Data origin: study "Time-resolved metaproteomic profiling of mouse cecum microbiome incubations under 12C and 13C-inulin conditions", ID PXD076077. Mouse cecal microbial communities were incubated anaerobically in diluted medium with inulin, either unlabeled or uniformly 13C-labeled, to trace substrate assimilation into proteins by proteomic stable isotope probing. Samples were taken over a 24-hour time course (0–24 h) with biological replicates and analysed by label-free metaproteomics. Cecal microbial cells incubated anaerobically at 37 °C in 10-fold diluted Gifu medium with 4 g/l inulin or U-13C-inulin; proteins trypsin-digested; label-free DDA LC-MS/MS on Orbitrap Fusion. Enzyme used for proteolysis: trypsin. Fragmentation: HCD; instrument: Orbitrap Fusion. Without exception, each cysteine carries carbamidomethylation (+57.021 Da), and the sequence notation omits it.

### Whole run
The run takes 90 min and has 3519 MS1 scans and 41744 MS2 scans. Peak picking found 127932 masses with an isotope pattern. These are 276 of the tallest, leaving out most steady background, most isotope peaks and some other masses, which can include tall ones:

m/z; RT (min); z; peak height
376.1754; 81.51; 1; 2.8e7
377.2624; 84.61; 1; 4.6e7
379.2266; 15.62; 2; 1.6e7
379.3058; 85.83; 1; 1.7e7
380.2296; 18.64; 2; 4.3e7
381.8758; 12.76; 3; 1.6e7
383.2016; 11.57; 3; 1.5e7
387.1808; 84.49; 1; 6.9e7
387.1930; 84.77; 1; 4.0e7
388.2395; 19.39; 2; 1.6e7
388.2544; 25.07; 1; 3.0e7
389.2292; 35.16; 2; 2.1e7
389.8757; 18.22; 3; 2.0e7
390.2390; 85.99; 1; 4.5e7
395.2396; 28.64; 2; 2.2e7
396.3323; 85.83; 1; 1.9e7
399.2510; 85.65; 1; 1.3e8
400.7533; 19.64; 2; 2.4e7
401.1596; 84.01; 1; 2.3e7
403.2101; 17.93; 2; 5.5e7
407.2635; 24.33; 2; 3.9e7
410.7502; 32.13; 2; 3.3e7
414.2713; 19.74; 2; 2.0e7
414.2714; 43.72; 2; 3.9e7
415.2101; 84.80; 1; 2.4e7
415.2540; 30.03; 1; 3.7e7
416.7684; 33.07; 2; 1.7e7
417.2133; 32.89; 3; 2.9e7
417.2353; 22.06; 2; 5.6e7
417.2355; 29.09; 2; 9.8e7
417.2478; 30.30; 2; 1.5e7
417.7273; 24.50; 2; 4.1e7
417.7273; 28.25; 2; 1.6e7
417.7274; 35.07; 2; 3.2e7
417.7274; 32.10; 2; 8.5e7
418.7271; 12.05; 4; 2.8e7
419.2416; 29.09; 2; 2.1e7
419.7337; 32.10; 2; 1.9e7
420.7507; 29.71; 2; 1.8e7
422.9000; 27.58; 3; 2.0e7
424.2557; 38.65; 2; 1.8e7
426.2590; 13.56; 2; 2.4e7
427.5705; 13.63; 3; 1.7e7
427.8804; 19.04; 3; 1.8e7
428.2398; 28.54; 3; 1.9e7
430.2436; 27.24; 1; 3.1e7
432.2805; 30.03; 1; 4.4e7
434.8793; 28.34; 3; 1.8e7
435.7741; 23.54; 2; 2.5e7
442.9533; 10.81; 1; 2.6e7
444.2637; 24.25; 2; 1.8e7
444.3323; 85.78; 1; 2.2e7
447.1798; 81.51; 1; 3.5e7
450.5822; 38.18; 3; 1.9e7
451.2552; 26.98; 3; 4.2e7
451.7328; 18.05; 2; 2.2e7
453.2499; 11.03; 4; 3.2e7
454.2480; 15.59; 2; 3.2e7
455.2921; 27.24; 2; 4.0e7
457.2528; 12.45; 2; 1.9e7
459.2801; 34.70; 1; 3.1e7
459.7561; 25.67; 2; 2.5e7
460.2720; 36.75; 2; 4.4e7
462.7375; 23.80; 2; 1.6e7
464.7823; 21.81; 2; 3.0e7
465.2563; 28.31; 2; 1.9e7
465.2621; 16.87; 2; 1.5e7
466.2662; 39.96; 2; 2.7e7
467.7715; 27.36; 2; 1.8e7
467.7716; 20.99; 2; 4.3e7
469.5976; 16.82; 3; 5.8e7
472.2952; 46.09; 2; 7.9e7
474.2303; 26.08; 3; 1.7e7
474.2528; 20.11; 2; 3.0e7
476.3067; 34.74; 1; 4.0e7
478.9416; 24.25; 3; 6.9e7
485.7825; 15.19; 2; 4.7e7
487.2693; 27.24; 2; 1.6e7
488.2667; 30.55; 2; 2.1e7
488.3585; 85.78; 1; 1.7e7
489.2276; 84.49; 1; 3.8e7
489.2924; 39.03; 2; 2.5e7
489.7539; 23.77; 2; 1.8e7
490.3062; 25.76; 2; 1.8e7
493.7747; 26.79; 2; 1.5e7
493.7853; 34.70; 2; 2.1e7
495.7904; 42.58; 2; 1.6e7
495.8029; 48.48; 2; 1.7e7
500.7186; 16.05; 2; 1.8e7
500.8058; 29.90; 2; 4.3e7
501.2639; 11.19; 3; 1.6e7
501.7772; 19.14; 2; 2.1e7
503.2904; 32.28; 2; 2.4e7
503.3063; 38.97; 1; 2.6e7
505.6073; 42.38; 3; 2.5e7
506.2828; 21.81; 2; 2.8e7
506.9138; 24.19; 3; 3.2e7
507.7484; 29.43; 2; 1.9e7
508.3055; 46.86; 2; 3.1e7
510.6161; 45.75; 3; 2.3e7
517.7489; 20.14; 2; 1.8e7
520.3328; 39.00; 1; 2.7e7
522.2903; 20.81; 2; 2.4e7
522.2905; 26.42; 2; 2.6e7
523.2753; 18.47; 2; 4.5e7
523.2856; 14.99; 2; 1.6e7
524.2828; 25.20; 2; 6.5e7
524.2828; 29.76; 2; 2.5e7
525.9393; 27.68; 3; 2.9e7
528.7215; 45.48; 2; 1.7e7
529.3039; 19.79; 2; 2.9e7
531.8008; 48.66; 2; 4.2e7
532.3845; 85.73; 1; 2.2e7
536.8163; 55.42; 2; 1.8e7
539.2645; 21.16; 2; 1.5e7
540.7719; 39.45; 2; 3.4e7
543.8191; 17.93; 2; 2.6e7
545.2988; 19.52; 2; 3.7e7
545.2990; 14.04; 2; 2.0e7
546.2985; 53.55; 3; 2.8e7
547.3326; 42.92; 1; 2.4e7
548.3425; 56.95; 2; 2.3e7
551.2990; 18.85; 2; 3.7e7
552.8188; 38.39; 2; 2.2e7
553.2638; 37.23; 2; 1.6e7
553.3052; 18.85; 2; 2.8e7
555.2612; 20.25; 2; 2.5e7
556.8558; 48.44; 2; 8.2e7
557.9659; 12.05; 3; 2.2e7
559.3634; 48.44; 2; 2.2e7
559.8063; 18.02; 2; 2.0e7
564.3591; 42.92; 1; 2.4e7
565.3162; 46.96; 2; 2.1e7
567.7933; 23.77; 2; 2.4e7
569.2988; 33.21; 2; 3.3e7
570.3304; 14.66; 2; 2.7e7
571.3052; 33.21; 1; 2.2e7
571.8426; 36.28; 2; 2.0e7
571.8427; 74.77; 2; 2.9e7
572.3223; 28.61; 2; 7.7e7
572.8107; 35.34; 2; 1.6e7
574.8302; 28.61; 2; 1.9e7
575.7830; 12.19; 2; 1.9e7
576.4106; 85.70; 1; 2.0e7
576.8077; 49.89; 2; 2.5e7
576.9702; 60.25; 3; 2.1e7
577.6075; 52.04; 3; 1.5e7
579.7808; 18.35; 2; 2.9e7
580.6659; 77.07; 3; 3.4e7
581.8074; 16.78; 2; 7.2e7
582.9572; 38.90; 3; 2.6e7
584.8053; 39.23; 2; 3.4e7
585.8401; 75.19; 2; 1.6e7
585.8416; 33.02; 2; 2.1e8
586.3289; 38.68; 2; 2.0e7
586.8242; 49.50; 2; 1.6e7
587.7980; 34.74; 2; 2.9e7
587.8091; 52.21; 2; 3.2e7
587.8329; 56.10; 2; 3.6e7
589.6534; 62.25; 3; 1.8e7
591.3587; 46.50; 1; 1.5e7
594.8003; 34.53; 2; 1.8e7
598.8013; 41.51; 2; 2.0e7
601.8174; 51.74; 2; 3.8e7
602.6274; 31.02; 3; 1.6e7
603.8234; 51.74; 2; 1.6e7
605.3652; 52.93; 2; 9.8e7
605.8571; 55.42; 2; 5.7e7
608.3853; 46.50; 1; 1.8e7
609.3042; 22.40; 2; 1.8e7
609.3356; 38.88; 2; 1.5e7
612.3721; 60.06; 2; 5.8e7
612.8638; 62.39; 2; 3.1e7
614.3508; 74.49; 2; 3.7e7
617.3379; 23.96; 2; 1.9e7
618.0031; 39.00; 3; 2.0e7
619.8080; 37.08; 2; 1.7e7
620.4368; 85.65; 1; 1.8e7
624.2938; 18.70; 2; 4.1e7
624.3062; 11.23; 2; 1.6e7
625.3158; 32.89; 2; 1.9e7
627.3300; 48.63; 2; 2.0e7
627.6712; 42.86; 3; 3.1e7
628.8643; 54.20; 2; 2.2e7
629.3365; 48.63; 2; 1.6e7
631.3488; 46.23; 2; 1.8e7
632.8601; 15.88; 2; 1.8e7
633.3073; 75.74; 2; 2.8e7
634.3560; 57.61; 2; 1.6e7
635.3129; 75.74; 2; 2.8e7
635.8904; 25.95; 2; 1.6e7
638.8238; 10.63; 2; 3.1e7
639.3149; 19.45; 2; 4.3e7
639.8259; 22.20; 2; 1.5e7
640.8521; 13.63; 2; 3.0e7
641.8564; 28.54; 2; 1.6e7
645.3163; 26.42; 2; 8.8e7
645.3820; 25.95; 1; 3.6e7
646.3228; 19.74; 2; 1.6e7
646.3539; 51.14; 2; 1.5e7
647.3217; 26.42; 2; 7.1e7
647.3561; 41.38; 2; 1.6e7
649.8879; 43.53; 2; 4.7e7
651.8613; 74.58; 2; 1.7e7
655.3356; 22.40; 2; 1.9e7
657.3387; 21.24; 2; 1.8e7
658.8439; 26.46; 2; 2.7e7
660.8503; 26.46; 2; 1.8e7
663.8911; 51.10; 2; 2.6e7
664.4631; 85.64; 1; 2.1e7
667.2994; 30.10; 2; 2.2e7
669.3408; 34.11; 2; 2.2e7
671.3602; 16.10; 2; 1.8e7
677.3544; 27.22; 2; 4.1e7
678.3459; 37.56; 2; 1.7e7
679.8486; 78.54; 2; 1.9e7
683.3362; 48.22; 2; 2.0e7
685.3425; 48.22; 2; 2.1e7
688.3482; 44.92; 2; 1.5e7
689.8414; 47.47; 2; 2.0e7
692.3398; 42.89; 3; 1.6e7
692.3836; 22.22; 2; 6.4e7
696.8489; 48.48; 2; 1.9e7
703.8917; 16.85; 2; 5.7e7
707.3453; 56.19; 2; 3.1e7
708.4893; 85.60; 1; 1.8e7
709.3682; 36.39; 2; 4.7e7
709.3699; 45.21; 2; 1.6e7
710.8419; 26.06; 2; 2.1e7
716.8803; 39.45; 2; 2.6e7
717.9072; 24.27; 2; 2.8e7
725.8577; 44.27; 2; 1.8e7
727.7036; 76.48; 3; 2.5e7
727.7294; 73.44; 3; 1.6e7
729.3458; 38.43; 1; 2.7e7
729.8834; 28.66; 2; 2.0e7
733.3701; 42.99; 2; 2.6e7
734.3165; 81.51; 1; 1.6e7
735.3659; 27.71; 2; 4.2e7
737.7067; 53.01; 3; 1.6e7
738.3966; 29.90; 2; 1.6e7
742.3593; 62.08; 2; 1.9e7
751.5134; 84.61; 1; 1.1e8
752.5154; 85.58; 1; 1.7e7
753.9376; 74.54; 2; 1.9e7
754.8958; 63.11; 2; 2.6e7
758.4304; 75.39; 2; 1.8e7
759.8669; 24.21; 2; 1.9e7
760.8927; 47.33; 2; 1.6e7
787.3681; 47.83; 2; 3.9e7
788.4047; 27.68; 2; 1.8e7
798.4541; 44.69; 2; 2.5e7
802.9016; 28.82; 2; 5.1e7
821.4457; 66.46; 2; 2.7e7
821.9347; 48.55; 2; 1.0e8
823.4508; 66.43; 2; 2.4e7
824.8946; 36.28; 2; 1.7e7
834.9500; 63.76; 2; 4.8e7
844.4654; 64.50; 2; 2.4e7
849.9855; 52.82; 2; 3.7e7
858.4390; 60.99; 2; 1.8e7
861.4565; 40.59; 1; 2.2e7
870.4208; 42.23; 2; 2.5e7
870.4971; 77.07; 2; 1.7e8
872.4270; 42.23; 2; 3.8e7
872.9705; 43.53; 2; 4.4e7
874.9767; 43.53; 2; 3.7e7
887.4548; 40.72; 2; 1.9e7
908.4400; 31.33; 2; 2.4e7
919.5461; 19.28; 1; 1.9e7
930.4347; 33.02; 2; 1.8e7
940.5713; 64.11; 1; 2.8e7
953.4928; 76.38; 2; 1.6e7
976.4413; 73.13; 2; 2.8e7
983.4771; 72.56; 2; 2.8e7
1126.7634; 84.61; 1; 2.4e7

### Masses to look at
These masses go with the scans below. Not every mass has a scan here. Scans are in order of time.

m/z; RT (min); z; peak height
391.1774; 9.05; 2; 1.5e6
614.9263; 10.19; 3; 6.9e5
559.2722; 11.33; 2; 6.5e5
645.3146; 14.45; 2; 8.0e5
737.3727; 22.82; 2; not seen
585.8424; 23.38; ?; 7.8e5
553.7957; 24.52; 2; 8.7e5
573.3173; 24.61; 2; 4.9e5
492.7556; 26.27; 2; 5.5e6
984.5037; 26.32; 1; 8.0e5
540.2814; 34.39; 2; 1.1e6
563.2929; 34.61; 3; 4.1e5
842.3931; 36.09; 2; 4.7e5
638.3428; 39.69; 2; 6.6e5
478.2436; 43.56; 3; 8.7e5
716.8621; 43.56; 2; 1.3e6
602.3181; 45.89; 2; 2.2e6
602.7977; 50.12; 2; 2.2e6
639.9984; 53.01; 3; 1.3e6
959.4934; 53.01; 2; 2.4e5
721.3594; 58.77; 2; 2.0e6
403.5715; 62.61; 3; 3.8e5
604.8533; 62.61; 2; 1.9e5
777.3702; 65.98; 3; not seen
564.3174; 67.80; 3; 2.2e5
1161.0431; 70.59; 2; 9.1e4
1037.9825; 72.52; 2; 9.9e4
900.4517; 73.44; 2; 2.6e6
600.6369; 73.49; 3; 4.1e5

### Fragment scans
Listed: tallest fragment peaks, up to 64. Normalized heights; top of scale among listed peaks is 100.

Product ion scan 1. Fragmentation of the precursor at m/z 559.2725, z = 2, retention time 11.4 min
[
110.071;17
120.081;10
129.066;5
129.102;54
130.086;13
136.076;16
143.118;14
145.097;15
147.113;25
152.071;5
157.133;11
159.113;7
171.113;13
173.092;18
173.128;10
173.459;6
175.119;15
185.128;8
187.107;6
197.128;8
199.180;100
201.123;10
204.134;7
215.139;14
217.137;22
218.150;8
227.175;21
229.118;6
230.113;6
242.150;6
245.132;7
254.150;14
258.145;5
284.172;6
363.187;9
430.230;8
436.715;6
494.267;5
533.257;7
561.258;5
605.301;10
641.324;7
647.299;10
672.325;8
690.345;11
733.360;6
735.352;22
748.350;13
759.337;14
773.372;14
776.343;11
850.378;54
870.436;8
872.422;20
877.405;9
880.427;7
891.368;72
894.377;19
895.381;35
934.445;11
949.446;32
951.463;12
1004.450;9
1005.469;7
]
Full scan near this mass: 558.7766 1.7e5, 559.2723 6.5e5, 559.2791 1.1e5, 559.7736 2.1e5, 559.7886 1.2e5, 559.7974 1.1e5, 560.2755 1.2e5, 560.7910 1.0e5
Top candidate: LIDENGEEAK (prob. 99%)
Annotation: 147.113 is y(1) | 218.150 is y(2) | 533.257 is y(5) | 647.299 is y(6) | 776.343 is y(7) | 891.368 is y(8) | 1004.450 is y(9) | 227.175 is b(2) | 129.102 is y(1)-H2O | 130.086 is y(1)-NH3 | 201.123 is y(2)-NH3 | 199.180 is a(2)

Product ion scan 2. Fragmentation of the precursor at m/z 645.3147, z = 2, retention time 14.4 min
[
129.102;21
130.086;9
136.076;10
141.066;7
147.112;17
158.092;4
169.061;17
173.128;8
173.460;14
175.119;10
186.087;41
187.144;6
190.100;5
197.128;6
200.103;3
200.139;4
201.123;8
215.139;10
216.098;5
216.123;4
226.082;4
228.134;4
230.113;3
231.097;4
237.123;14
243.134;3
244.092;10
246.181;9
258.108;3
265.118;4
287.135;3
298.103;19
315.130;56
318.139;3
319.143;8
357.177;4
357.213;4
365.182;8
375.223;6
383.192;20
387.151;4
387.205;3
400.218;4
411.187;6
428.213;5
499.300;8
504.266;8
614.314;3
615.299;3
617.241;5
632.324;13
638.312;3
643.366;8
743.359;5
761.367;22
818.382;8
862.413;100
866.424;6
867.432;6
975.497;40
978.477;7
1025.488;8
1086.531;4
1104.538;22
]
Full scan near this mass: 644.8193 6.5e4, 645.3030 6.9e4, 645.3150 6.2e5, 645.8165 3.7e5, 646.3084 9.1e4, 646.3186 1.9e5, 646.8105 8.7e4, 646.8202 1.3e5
Top candidate: ANEITEQEEVK (prob. 99%)
Annotation: 147.112 is y(1) | 246.181 is y(2) | 375.223 is y(3) | 504.266 is y(4) | 632.324 is y(5) | 761.367 is y(6) | 862.413 is y(7) | 975.497 is y(8) | 1104.538 is y(9) | 186.087 is b(2) | 315.130 is b(3) | 428.213 is b(4) | 129.102 is y(1)-H2O | 130.086 is y(1)-NH3 | 357.213 is y(3)-H2O | 614.314 is y(5)-H2O | 615.299 is y(5)-NH3 | 743.359 is y(6)-H2O | 1086.531 is y(9)-H2O | 169.061 is b(2)-NH3 | 298.103 is b(3)-NH3 | 411.187 is b(4)-NH3 | 158.092 is a(2) | 287.135 is a(3) | 400.218 is a(4) | 187.144 is int IT-CO | 197.128 is int IT-H2O | 215.139 is int IT | 216.098 is int NE-CO | 226.082 is int NE-H2O | 230.113 is int EQ-CO | 231.097 is int TE | 243.134 is int EI | 244.092 is int NE | 258.108 is int EQ | 357.177 is int NEI | 387.151 is int EQE

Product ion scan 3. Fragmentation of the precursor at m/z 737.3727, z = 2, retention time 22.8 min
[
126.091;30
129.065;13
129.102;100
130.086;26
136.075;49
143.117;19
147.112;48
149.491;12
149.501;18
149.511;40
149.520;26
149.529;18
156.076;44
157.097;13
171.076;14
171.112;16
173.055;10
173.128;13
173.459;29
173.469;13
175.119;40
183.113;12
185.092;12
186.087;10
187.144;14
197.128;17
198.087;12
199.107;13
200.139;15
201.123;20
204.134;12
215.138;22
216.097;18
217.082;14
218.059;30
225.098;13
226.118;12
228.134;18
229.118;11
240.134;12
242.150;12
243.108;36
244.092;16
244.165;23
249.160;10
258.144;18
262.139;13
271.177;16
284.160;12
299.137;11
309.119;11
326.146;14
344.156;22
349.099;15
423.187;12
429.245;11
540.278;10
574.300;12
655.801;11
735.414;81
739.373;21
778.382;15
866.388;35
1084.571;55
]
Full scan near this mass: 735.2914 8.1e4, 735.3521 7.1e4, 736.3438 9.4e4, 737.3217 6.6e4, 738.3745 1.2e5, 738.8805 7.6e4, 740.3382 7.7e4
Top candidate: KASGMVVEASGLTSH (prob. 85%); else something unlisted (prob. 15%)
Annotation: 156.076 is y(1) | 243.108 is y(2) | 344.156 is y(3) | 200.139 is b(2) | 574.300 is b(6) | 225.098 is y(2)-H2O | 326.146 is y(3)-H2O | 183.113 is b(2)-NH3

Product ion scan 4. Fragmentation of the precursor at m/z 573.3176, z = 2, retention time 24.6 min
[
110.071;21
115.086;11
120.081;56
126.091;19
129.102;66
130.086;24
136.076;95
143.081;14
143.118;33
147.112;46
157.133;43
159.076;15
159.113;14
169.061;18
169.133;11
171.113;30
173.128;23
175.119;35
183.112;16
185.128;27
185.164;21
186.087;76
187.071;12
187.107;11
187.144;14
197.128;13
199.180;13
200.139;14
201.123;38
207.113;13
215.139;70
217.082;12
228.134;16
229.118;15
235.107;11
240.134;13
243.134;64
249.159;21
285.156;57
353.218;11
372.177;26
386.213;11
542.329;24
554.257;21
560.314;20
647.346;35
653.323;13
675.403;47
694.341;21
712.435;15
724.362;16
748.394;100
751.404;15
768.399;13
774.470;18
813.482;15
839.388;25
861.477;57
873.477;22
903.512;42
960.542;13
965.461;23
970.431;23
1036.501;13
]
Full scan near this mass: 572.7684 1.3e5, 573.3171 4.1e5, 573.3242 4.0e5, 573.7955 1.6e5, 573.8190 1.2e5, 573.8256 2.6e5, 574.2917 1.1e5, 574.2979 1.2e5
Top candidate: ANVITSGLASGR (prob. 99%)
Annotation: 175.119 is y(1) | 560.314 is y(6) | 647.346 is y(7) | 748.394 is y(8) | 861.477 is y(9) | 960.542 is y(10) | 186.087 is b(2) | 285.156 is b(3) | 169.061 is b(2)-NH3

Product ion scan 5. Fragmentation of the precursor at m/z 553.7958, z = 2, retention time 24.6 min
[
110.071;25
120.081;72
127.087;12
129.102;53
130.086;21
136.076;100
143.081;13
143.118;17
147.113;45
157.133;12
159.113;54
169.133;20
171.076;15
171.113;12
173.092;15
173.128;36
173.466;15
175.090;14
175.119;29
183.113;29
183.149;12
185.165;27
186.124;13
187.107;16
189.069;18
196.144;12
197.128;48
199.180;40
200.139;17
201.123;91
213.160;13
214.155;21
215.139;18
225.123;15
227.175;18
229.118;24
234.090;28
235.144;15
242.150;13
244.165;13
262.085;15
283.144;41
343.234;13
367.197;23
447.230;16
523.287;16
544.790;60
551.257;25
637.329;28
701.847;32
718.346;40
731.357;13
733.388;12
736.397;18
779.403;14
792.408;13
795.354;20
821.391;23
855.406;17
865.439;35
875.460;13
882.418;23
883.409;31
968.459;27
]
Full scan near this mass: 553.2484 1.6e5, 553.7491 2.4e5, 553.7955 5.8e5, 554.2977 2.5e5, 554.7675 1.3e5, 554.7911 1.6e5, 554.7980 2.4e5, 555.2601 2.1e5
Top candidate: QLEVNGVGYK (prob. 99%)
Annotation: 147.113 is y(1) | 367.197 is y(3) | 523.287 is y(5) | 637.329 is y(6) | 736.397 is y(7) | 865.439 is y(8) | 242.150 is b(2) | 129.102 is y(1)-H2O | 130.086 is y(1)-NH3 | 225.123 is b(2)-NH3 | 779.403 is b(8)-H2O | 214.155 is a(2) | 544.790 is precursor-H2O++ | 136.076 is Y immonium

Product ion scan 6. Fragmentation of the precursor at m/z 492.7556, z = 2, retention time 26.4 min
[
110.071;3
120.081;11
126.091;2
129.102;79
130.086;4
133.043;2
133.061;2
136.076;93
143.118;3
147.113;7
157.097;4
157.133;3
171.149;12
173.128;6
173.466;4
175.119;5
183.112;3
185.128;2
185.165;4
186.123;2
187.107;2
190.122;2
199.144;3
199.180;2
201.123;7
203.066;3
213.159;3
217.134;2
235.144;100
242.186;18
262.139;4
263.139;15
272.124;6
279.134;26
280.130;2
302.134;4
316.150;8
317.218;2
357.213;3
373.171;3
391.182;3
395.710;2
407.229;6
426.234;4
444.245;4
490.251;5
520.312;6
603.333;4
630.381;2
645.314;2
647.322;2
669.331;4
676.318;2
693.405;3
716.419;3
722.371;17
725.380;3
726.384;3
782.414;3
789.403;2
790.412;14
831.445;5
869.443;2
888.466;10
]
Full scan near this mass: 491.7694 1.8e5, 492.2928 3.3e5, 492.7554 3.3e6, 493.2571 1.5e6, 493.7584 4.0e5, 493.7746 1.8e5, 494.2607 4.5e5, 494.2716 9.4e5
Top candidate: YVSDLKPY (prob. 95%)
Annotation: 279.134 is y(2) | 407.229 is y(3) | 520.312 is y(4) | 722.371 is y(6) | 263.139 is b(2) | 235.144 is a(2) | 187.107 is int VS | 203.066 is int SD | 242.186 is int LK | 302.134 is int VSD | 316.150 is int SDL | 357.213 is int DLK | 444.245 is int SDLK | 136.076 is Y immonium

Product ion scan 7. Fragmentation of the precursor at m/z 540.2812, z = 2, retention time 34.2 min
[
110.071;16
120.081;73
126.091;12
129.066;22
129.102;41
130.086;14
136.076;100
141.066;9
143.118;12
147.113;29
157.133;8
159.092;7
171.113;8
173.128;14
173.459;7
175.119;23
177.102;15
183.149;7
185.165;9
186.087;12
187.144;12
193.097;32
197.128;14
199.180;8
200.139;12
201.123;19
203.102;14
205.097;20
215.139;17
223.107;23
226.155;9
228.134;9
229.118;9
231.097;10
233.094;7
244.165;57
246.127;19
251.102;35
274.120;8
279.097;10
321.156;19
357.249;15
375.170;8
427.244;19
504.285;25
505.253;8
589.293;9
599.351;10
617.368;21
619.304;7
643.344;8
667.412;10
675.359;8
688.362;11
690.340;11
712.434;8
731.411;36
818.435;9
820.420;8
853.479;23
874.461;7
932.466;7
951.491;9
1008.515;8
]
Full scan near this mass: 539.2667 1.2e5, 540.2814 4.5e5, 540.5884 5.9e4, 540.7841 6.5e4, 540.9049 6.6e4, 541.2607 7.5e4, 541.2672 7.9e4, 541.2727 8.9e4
Top candidate: AGGYNIM(ox)LPK (prob. 99%)
Annotation: 147.113 is y(1) | 244.165 is y(2) | 357.249 is y(3) | 504.285 is y(4) | 617.368 is y(5) | 731.411 is y(6) | 951.491 is y(8) | 1008.515 is y(9) | 129.066 is b(2) | 186.087 is b(3) | 129.102 is y(1)-H2O | 130.086 is y(1)-NH3 | 226.155 is y(2)-H2O | 667.412 is y(6)-CH4SO | 375.170 is int NIM(ox) | 136.076 is Y immonium

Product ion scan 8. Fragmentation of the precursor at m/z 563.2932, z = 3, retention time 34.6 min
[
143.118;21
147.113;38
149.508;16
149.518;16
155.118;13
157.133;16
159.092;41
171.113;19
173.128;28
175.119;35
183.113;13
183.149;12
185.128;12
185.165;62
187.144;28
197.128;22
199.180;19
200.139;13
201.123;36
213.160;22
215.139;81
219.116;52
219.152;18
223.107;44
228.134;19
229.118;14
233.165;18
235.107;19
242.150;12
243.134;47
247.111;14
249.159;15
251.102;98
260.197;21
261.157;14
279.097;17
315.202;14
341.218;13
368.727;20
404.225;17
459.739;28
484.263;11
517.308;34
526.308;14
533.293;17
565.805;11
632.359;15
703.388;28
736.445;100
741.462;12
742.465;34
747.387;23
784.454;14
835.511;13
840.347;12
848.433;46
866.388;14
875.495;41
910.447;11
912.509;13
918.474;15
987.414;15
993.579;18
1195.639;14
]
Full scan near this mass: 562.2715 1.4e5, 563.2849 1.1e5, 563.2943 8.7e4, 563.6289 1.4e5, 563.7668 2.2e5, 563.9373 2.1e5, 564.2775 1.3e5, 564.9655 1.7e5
Top candidate: IESYSDGTVPLHTLR (prob. 99%)
Annotation: 175.119 is y(1) | 526.308 is y(4) | 736.445 is y(6) | 368.727 is y(6)++ | 835.511 is y(7) | 993.579 is y(9) | 1195.639 is y(11) | 243.134 is b(2) | 215.139 is a(2)

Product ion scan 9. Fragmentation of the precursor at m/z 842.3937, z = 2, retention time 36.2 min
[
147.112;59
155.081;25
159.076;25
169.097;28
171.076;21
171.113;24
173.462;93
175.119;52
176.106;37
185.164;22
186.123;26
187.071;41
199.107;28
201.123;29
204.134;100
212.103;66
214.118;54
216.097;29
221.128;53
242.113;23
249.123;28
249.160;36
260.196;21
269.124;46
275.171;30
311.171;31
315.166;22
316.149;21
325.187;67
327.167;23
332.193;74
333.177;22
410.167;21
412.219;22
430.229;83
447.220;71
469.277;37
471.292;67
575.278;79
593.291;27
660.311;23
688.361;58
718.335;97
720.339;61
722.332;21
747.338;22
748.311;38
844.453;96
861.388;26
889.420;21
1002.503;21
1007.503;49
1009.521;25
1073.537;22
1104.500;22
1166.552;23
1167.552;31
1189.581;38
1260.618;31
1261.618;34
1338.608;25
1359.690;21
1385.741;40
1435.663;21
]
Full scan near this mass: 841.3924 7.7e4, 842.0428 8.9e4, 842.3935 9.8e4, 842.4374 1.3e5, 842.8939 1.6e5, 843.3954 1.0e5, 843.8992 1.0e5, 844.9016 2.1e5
Top candidate: FTPGNCYGVIGAN(deam)GAGK (prob. 95%)
Annotation: 147.112 is y(1) | 204.134 is y(2) | 275.171 is y(3) | 332.193 is y(4) | 447.220 is y(5) | 575.278 is y(7) | 688.361 is y(8) | 844.453 is y(10) | 1167.552 is y(12) | 1338.608 is y(14) | 1435.663 is y(15) | 718.335 is y(15)++ | 249.123 is b(2) | 186.123 is y(2)-H2O | 315.166 is y(4)-NH3 | 221.128 is a(2) | 269.124 is int PGN

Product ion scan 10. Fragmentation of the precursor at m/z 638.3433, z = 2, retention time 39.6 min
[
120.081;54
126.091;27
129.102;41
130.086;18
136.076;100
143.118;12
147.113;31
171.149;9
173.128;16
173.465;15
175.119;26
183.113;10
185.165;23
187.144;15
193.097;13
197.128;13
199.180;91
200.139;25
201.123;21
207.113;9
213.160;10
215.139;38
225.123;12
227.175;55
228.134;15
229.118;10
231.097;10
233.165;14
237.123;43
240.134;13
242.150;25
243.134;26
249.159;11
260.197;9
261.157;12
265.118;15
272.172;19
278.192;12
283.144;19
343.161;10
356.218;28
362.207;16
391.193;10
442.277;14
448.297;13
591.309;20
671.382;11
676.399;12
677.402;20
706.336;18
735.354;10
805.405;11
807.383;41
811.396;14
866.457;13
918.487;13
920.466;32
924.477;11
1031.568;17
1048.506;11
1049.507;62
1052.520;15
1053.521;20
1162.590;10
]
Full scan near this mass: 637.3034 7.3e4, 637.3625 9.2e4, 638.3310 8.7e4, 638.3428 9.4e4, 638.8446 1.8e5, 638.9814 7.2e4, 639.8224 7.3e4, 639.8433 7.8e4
Top candidate: ILELTDTVSER (prob. 99%)
Annotation: 175.119 is y(1) | 391.193 is y(3) | 591.309 is y(5) | 706.336 is y(6) | 807.383 is y(7) | 920.466 is y(8) | 1049.507 is y(9) | 1162.590 is y(10) | 227.175 is b(2) | 356.218 is b(3) | 199.180 is a(2)

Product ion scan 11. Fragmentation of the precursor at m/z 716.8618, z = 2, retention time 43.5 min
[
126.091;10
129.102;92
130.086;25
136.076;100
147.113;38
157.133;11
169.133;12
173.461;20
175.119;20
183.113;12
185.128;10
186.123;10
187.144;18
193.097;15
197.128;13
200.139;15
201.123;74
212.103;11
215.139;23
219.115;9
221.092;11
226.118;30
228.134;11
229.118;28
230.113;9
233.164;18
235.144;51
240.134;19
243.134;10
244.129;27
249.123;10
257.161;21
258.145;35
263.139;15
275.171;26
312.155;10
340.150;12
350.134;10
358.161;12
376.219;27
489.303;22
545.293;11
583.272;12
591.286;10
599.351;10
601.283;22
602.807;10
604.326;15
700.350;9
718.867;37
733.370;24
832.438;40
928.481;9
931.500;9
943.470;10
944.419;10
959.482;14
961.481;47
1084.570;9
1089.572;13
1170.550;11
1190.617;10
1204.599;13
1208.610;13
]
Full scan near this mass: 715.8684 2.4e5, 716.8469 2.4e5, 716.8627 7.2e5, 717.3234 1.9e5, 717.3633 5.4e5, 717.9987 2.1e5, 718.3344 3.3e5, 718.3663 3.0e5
Top candidate: DLDKEVEDLTQK (prob. 99%)
Annotation: 147.113 is y(1) | 275.171 is y(2) | 376.219 is y(3) | 489.303 is y(4) | 604.326 is y(5) | 733.370 is y(6) | 832.438 is y(7) | 961.481 is y(8) | 1089.572 is y(9) | 545.293 is y(9)++ | 1204.599 is y(10) | 602.807 is y(10)++ | 229.118 is b(2) | 601.283 is b(5) | 700.350 is b(6) | 944.419 is b(8) | 129.102 is y(1)-H2O | 130.086 is y(1)-NH3 | 257.161 is y(2)-H2O | 258.145 is y(2)-NH3 | 943.470 is y(8)-H2O | 583.272 is b(5)-H2O | 201.123 is a(2) | 340.150 is int EVE-H2O | 358.161 is int EVE

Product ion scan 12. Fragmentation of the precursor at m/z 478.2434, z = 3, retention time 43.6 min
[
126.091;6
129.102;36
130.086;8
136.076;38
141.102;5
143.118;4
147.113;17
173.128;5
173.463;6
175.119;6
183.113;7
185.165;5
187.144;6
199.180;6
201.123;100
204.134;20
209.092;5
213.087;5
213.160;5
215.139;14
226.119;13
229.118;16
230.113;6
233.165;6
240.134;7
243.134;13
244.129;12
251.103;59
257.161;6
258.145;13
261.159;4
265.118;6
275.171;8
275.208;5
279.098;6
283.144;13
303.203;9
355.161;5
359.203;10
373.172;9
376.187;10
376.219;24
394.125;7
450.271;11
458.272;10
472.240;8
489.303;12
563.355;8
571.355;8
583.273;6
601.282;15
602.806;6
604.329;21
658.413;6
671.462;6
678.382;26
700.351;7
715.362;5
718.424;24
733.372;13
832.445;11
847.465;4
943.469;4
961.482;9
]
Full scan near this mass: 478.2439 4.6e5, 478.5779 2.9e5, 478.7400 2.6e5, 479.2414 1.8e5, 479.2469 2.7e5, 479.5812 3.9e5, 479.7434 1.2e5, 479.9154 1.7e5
The same neutral mass as scan 11, in a different charge state and at about the same time. Recurring here: scan 11's y(2), y(3), y(4), y(5), y(6), y(7), y(8) and y(10)++.
Top candidate: DLDKEVEDLTQK (prob. 99%)
Annotation: 147.113 is y(1) | 275.171 is y(2) | 376.219 is y(3) | 489.303 is y(4) | 604.329 is y(5) | 733.372 is y(6) | 832.445 is y(7) | 961.482 is y(8) | 602.806 is y(10)++ | 229.118 is b(2) | 472.240 is b(4) | 601.282 is b(5) | 700.351 is b(6) | 129.102 is y(1)-H2O | 130.086 is y(1)-NH3 | 257.161 is y(2)-H2O | 258.145 is y(2)-NH3 | 715.362 is y(6)-H2O | 943.469 is y(8)-H2O | 583.273 is b(5)-H2O | 201.123 is a(2) | 355.161 is int DKE-H2O | 373.172 is int DKE

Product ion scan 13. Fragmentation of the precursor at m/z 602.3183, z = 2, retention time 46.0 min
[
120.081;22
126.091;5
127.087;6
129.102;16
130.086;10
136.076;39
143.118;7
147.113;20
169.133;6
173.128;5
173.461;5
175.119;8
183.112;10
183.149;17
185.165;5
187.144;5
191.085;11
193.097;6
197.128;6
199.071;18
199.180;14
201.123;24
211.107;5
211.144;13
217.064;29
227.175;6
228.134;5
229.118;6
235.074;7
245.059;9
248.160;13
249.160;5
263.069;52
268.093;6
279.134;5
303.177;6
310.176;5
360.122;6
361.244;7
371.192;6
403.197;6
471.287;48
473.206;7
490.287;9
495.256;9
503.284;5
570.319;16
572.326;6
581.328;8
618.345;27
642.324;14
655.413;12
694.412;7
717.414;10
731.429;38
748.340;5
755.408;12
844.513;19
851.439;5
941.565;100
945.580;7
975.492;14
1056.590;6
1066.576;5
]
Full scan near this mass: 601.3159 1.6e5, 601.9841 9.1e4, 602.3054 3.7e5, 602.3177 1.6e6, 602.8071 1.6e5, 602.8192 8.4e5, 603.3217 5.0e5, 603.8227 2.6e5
Top candidate: M(ox)DPLIQELTK (prob. 99%)
Annotation: 147.113 is y(1) | 248.160 is y(2) | 361.244 is y(3) | 490.287 is y(4) | 618.345 is y(5) | 731.429 is y(6) | 844.513 is y(7) | 941.565 is y(8) | 471.287 is y(8)++ | 1056.590 is y(9) | 263.069 is b(2) | 360.122 is b(3) | 473.206 is b(4) | 129.102 is y(1)-H2O | 130.086 is y(1)-NH3 | 199.071 is b(2)-CH4SO | 245.059 is b(2)-H2O | 235.074 is a(2) | 570.319 is precursor-CH4SO++ | 183.149 is int PL-CO | 199.180 is int LI-CO | 211.144 is int PL | 227.175 is int LI | 371.192 is int IQE | 581.328 is int PLIQE | 694.412 is int PLIQEL

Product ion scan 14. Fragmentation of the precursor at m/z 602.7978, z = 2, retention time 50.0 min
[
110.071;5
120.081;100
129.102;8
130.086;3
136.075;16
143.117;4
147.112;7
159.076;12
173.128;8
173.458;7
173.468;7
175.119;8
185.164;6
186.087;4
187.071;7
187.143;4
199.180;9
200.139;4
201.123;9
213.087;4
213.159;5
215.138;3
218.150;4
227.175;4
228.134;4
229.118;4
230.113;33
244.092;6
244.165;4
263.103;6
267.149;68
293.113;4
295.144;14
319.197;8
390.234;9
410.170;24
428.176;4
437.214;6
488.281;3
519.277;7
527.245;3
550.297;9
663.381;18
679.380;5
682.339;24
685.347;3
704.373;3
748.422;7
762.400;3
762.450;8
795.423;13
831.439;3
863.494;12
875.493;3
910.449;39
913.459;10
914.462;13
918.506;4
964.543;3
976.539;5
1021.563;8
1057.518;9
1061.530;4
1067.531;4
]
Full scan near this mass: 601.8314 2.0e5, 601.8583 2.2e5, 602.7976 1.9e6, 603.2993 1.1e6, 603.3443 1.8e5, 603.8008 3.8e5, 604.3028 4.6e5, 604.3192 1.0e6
Top candidate: FFDIYEATAK (prob. 99%)
Annotation: 147.112 is y(1) | 218.150 is y(2) | 319.197 is y(3) | 390.234 is y(4) | 519.277 is y(5) | 682.339 is y(6) | 795.423 is y(7) | 910.449 is y(8) | 1057.518 is y(9) | 295.144 is b(2) | 410.170 is b(3) | 129.102 is y(1)-H2O | 130.086 is y(1)-NH3 | 200.139 is y(2)-H2O | 201.123 is y(2)-NH3 | 267.149 is a(2) | 229.118 is int DI | 263.103 is int FD | 293.113 is int YE | 120.081 is F immonium | 136.075 is Y immonium

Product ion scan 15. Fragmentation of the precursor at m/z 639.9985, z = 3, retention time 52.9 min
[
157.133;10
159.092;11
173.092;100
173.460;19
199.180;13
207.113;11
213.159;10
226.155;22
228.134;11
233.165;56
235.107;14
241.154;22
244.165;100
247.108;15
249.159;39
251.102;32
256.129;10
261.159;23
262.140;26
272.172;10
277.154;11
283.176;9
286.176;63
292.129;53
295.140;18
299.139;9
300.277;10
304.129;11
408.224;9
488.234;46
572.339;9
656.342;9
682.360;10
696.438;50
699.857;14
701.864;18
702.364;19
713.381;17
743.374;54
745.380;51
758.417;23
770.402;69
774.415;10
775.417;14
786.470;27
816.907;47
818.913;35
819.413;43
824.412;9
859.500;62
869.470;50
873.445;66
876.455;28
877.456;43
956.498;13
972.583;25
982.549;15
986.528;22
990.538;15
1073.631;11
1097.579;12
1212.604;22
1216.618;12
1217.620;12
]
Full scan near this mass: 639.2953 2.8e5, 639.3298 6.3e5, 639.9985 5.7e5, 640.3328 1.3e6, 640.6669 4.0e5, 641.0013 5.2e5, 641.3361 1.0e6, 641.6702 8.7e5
Top candidate: TALFSSVDDIVGPKPEDK (prob. 99%)
Annotation: 262.140 is y(2) | 488.234 is y(4) | 713.381 is y(6) | 770.402 is y(7) | 869.470 is y(8) | 982.549 is y(9) | 1097.579 is y(10) | 1212.604 is y(11) | 656.342 is y(12)++ | 699.857 is y(13)++ | 743.374 is y(14)++ | 816.907 is y(15)++ | 873.445 is y(16)++ | 173.092 is b(2) | 286.176 is b(3) | 283.176 is int GPK
Likely also present: GAYIDWNTLPK (2+, m/z 639.33): 244.165 is y(2) | 292.129 is b(3) | 572.339 is y(5) | 758.417 is y(6) | 986.528 is y(8)

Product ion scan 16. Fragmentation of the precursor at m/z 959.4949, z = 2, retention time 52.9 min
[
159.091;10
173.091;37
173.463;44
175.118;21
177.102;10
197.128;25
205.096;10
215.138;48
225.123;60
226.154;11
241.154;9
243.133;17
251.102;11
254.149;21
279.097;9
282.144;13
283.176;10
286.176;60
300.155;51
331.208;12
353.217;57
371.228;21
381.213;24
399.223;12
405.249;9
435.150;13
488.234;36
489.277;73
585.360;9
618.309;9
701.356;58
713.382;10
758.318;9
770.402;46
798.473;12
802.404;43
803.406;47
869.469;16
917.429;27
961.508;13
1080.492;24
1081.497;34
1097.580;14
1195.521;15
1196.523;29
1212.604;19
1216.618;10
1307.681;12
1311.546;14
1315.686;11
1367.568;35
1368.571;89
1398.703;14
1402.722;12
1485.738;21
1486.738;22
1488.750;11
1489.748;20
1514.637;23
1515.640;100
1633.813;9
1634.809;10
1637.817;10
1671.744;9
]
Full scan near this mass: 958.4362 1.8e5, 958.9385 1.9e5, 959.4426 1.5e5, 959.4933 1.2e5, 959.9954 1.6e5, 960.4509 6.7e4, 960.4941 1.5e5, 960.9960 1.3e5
The same neutral mass as scan 15, at another charge and at about the same time. Recurring here: that scan's b(2), b(3), y(4), y(6), y(7), y(8), y(10) and y(11).
Top candidate: TALFSSVDDIVGPKPEDK (prob. 99%)
Annotation: 488.234 is y(4) | 713.382 is y(6) | 770.402 is y(7) | 869.469 is y(8) | 1097.580 is y(10) | 1212.604 is y(11) | 1398.703 is y(13) | 1485.738 is y(14) | 173.091 is b(2) | 286.176 is b(3) | 254.149 is int VGP | 283.176 is int GPK | 1486.738 is y(14) M+1

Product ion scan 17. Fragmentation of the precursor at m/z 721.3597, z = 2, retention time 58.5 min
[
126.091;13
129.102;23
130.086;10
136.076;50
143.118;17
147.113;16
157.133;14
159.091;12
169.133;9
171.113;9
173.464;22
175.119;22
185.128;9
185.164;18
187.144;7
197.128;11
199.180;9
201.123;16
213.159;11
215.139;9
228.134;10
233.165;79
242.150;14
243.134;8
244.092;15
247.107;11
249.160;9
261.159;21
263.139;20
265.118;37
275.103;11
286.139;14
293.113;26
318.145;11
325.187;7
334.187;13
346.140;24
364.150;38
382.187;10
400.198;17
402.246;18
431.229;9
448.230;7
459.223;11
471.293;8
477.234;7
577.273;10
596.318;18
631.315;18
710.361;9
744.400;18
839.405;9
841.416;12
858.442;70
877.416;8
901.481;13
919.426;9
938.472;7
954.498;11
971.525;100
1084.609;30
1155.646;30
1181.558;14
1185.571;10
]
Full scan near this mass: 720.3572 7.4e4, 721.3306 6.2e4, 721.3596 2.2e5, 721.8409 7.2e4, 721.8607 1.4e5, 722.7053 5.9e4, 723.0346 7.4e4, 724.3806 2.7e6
Top candidate: FLGDAVENPVHPF (prob. 95%)
Annotation: 263.139 is y(2) | 400.198 is y(3) | 596.318 is y(5) | 710.361 is y(6) | 839.405 is y(7) | 938.472 is y(8) | 1181.558 is y(11) | 261.159 is b(2) | 382.187 is y(3)-H2O | 233.165 is a(2)

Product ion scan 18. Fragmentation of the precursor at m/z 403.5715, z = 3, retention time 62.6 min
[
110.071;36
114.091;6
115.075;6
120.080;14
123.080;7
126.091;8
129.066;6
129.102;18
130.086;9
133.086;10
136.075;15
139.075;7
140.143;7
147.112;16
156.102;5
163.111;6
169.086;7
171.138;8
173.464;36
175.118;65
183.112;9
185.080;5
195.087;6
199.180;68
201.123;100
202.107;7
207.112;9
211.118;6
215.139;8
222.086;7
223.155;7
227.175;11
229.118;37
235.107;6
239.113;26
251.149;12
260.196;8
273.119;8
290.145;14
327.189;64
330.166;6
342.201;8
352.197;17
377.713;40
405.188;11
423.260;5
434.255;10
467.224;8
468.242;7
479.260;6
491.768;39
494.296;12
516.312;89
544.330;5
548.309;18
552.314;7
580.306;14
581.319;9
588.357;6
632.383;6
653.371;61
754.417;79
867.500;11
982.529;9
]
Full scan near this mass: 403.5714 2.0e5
Top candidate: ILELSHLLDR (prob. 99%)
Annotation: 175.118 is y(1) | 290.145 is y(2) | 516.312 is y(4) | 653.371 is y(5) | 327.189 is y(5)++ | 982.529 is y(8) | 491.768 is y(8)++ | 548.309 is y(9)++ | 227.175 is b(2) | 273.119 is y(2)-NH3 | 199.180 is a(2) | 183.112 is int LS-H2O | 201.123 is int LS | 223.155 is int HL-CO | 229.118 is int LD | 251.149 is int HL | 330.166 is int ELS | 342.201 is int LLD | 467.224 is int ELSH | 479.260 is int HLLD | 110.071 is H immonium

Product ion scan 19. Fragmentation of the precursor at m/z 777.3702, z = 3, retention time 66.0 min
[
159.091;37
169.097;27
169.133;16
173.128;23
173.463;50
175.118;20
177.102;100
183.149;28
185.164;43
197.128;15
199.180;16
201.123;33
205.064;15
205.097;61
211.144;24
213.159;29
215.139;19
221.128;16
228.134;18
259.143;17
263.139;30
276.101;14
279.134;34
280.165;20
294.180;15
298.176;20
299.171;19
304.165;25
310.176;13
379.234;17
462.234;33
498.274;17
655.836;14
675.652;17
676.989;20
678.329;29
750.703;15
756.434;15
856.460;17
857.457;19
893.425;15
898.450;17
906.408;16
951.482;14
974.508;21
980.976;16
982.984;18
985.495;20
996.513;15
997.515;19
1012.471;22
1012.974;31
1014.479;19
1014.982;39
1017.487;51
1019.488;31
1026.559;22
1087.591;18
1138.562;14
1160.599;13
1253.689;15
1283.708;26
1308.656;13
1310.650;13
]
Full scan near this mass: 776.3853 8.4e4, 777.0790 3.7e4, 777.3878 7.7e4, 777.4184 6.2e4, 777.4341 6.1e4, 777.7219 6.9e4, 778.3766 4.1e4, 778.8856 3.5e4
Top candidate: unidentified

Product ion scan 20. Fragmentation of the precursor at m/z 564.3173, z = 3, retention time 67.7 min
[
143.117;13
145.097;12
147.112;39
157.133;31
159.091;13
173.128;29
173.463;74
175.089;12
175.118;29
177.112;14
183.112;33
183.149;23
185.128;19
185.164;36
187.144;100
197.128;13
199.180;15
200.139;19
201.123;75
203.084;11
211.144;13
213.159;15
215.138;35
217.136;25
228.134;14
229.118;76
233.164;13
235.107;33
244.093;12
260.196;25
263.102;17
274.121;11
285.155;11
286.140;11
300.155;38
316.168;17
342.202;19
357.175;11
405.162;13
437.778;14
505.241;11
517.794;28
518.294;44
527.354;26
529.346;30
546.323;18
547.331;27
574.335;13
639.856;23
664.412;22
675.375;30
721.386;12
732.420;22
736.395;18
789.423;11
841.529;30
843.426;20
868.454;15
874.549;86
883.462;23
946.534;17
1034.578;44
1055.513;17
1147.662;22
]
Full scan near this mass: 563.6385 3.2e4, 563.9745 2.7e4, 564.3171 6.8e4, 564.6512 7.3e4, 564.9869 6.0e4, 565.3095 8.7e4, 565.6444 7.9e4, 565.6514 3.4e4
Top candidate: LDIAMICPLHGPILK (prob. 99%)
Annotation: 147.112 is y(1) | 260.196 is y(2) | 187.144 is y(3)++ | 527.354 is y(5) | 664.412 is y(6) | 874.549 is y(8) | 437.778 is y(8)++ | 1034.578 is y(9) | 517.794 is y(9)++ | 1147.662 is y(10) | 574.335 is y(10)++ | 639.856 is y(11)++ | 675.375 is y(12)++ | 789.423 is y(14)++ | 229.118 is b(2) | 342.202 is b(3) | 201.123 is a(2) | 300.155 is int DIA | 316.168 is int IAM | 405.162 is int MIC

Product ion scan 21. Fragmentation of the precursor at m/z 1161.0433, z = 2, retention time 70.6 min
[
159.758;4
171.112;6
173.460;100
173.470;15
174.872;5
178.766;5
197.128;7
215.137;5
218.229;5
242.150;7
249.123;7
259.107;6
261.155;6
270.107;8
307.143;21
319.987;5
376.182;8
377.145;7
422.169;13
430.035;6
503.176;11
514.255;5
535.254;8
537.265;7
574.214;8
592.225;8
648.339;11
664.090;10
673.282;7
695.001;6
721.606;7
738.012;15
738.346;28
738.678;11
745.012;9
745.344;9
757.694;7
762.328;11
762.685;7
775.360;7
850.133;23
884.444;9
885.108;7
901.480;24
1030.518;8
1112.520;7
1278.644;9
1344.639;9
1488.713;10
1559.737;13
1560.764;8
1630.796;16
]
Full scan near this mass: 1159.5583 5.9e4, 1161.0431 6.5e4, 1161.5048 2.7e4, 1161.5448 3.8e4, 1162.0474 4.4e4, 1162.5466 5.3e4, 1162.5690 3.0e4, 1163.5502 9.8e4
Top candidate: EFEDAVAAAQQMEGPVLIDCK (prob. 99%)
Annotation: 307.143 is y(2) | 422.169 is y(3) | 535.254 is y(4) | 648.339 is y(5) | 901.480 is y(8) | 1030.518 is y(9) | 1488.713 is y(13) | 1559.737 is y(14) | 1630.796 is y(15) | 592.225 is b(5) | 762.328 is b(7) | 884.444 is y(8)-NH3 | 259.107 is b(2)-H2O | 503.176 is b(4)-H2O | 574.214 is b(5)-H2O | 673.282 is b(6)-H2O | 249.123 is a(2) | 242.150 is int AVA

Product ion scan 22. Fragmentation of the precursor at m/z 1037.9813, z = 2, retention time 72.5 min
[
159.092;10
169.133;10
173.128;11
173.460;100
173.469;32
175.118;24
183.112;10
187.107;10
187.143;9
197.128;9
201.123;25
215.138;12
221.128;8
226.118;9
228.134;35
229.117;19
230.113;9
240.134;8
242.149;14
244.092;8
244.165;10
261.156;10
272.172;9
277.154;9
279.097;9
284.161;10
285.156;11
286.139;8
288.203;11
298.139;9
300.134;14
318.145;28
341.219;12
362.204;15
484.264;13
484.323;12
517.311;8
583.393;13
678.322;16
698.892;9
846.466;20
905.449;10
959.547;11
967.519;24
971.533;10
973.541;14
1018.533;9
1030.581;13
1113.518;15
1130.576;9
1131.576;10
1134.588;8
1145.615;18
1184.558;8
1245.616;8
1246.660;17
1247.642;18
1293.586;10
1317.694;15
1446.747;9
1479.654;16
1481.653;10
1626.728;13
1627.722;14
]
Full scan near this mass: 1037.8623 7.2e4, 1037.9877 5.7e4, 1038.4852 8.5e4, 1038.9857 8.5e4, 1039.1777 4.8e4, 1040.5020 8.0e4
Top candidate: FTSIFGECDINIANMTNK (prob. 90%)
Annotation: 261.156 is y(2) | 362.204 is y(3) | 678.322 is y(6) | 905.449 is y(8) | 1018.533 is y(9) | 1293.586 is y(11) | 1479.654 is y(13) | 1626.728 is y(14) | 318.145 is b(3)-H2O | 221.128 is a(2) | 1627.722 is y(14) M+1

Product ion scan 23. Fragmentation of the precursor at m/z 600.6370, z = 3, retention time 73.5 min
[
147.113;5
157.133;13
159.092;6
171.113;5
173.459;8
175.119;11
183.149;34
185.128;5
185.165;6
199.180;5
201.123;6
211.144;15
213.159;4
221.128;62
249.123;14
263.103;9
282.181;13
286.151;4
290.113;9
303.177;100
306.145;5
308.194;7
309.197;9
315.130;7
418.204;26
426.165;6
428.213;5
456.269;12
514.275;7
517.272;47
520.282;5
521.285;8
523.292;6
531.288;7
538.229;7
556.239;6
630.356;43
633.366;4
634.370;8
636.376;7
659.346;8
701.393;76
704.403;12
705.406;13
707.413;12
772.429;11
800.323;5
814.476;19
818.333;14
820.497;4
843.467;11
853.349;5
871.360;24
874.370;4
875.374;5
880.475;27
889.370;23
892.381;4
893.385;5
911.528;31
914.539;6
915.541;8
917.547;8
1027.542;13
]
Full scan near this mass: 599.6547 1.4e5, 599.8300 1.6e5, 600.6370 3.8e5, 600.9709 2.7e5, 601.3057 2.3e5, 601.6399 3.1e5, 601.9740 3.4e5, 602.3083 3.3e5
Top candidate: TFGSYFDAPIAIVDQR (prob. 99%)
Annotation: 175.119 is y(1) | 303.177 is y(2) | 418.204 is y(3) | 517.272 is y(4) | 630.356 is y(5) | 701.393 is y(6) | 814.476 is y(7) | 911.528 is y(8) | 456.269 is y(8)++ | 249.123 is b(2) | 306.145 is b(3) | 556.239 is b(5) | 818.333 is b(7) | 889.370 is b(8) | 286.151 is y(2)-NH3 | 538.229 is b(5)-H2O | 800.323 is b(7)-H2O | 871.360 is b(8)-H2O | 221.128 is a(2) | 157.133 is int IA-CO | 183.149 is int PI-CO | 185.128 is int IA | 185.165 is int IV-CO | 211.144 is int PI | 213.159 is int IV | 263.103 is int FD | 282.181 is int API | 426.165 is int YFD
Likely also present: DAQLVAENIALQLENR (3+, m/z 599.65): 315.130 is b(3) | 428.213 is b(4) | 531.288 is y(4) | 659.346 is y(5) | 772.429 is y(6) | 843.467 is y(7)

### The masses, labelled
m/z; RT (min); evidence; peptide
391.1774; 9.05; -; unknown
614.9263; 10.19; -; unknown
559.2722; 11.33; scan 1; LIDENGEEAK
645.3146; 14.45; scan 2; ANEITEQEEVK
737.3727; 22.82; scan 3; KASGMVVEASGLTSH
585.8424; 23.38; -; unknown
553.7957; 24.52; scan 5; QLEVNGVGYK
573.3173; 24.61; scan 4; ANVITSGLASGR
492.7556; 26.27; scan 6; YVSDLKPY
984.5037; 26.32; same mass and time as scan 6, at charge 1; YVSDLKPY
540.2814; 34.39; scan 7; AGGYNIM(ox)LPK
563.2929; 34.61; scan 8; IESYSDGTVPLHTLR
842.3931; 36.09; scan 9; FTPGNCYGVIGAN(deam)GAGK
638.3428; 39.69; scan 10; ILELTDTVSER
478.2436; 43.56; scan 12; DLDKEVEDLTQK
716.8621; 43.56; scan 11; DLDKEVEDLTQK
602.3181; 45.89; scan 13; M(ox)DPLIQELTK
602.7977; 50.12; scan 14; FFDIYEATAK
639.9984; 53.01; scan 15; TALFSSVDDIVGPKPEDK
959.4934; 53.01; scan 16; TALFSSVDDIVGPKPEDK
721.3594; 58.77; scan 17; FLGDAVENPVHPF
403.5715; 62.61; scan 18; ILELSHLLDR
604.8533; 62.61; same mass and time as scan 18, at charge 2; ILELSHLLDR
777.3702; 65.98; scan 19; unknown
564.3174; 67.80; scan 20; LDIAMICPLHGPILK
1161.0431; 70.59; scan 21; EFEDAVAAAQQMEGPVLIDCK
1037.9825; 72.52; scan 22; FTSIFGECDINIANMTNK
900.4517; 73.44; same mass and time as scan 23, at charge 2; TFGSYFDAPIAIVDQR
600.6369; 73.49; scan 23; TFGSYFDAPIAIVDQR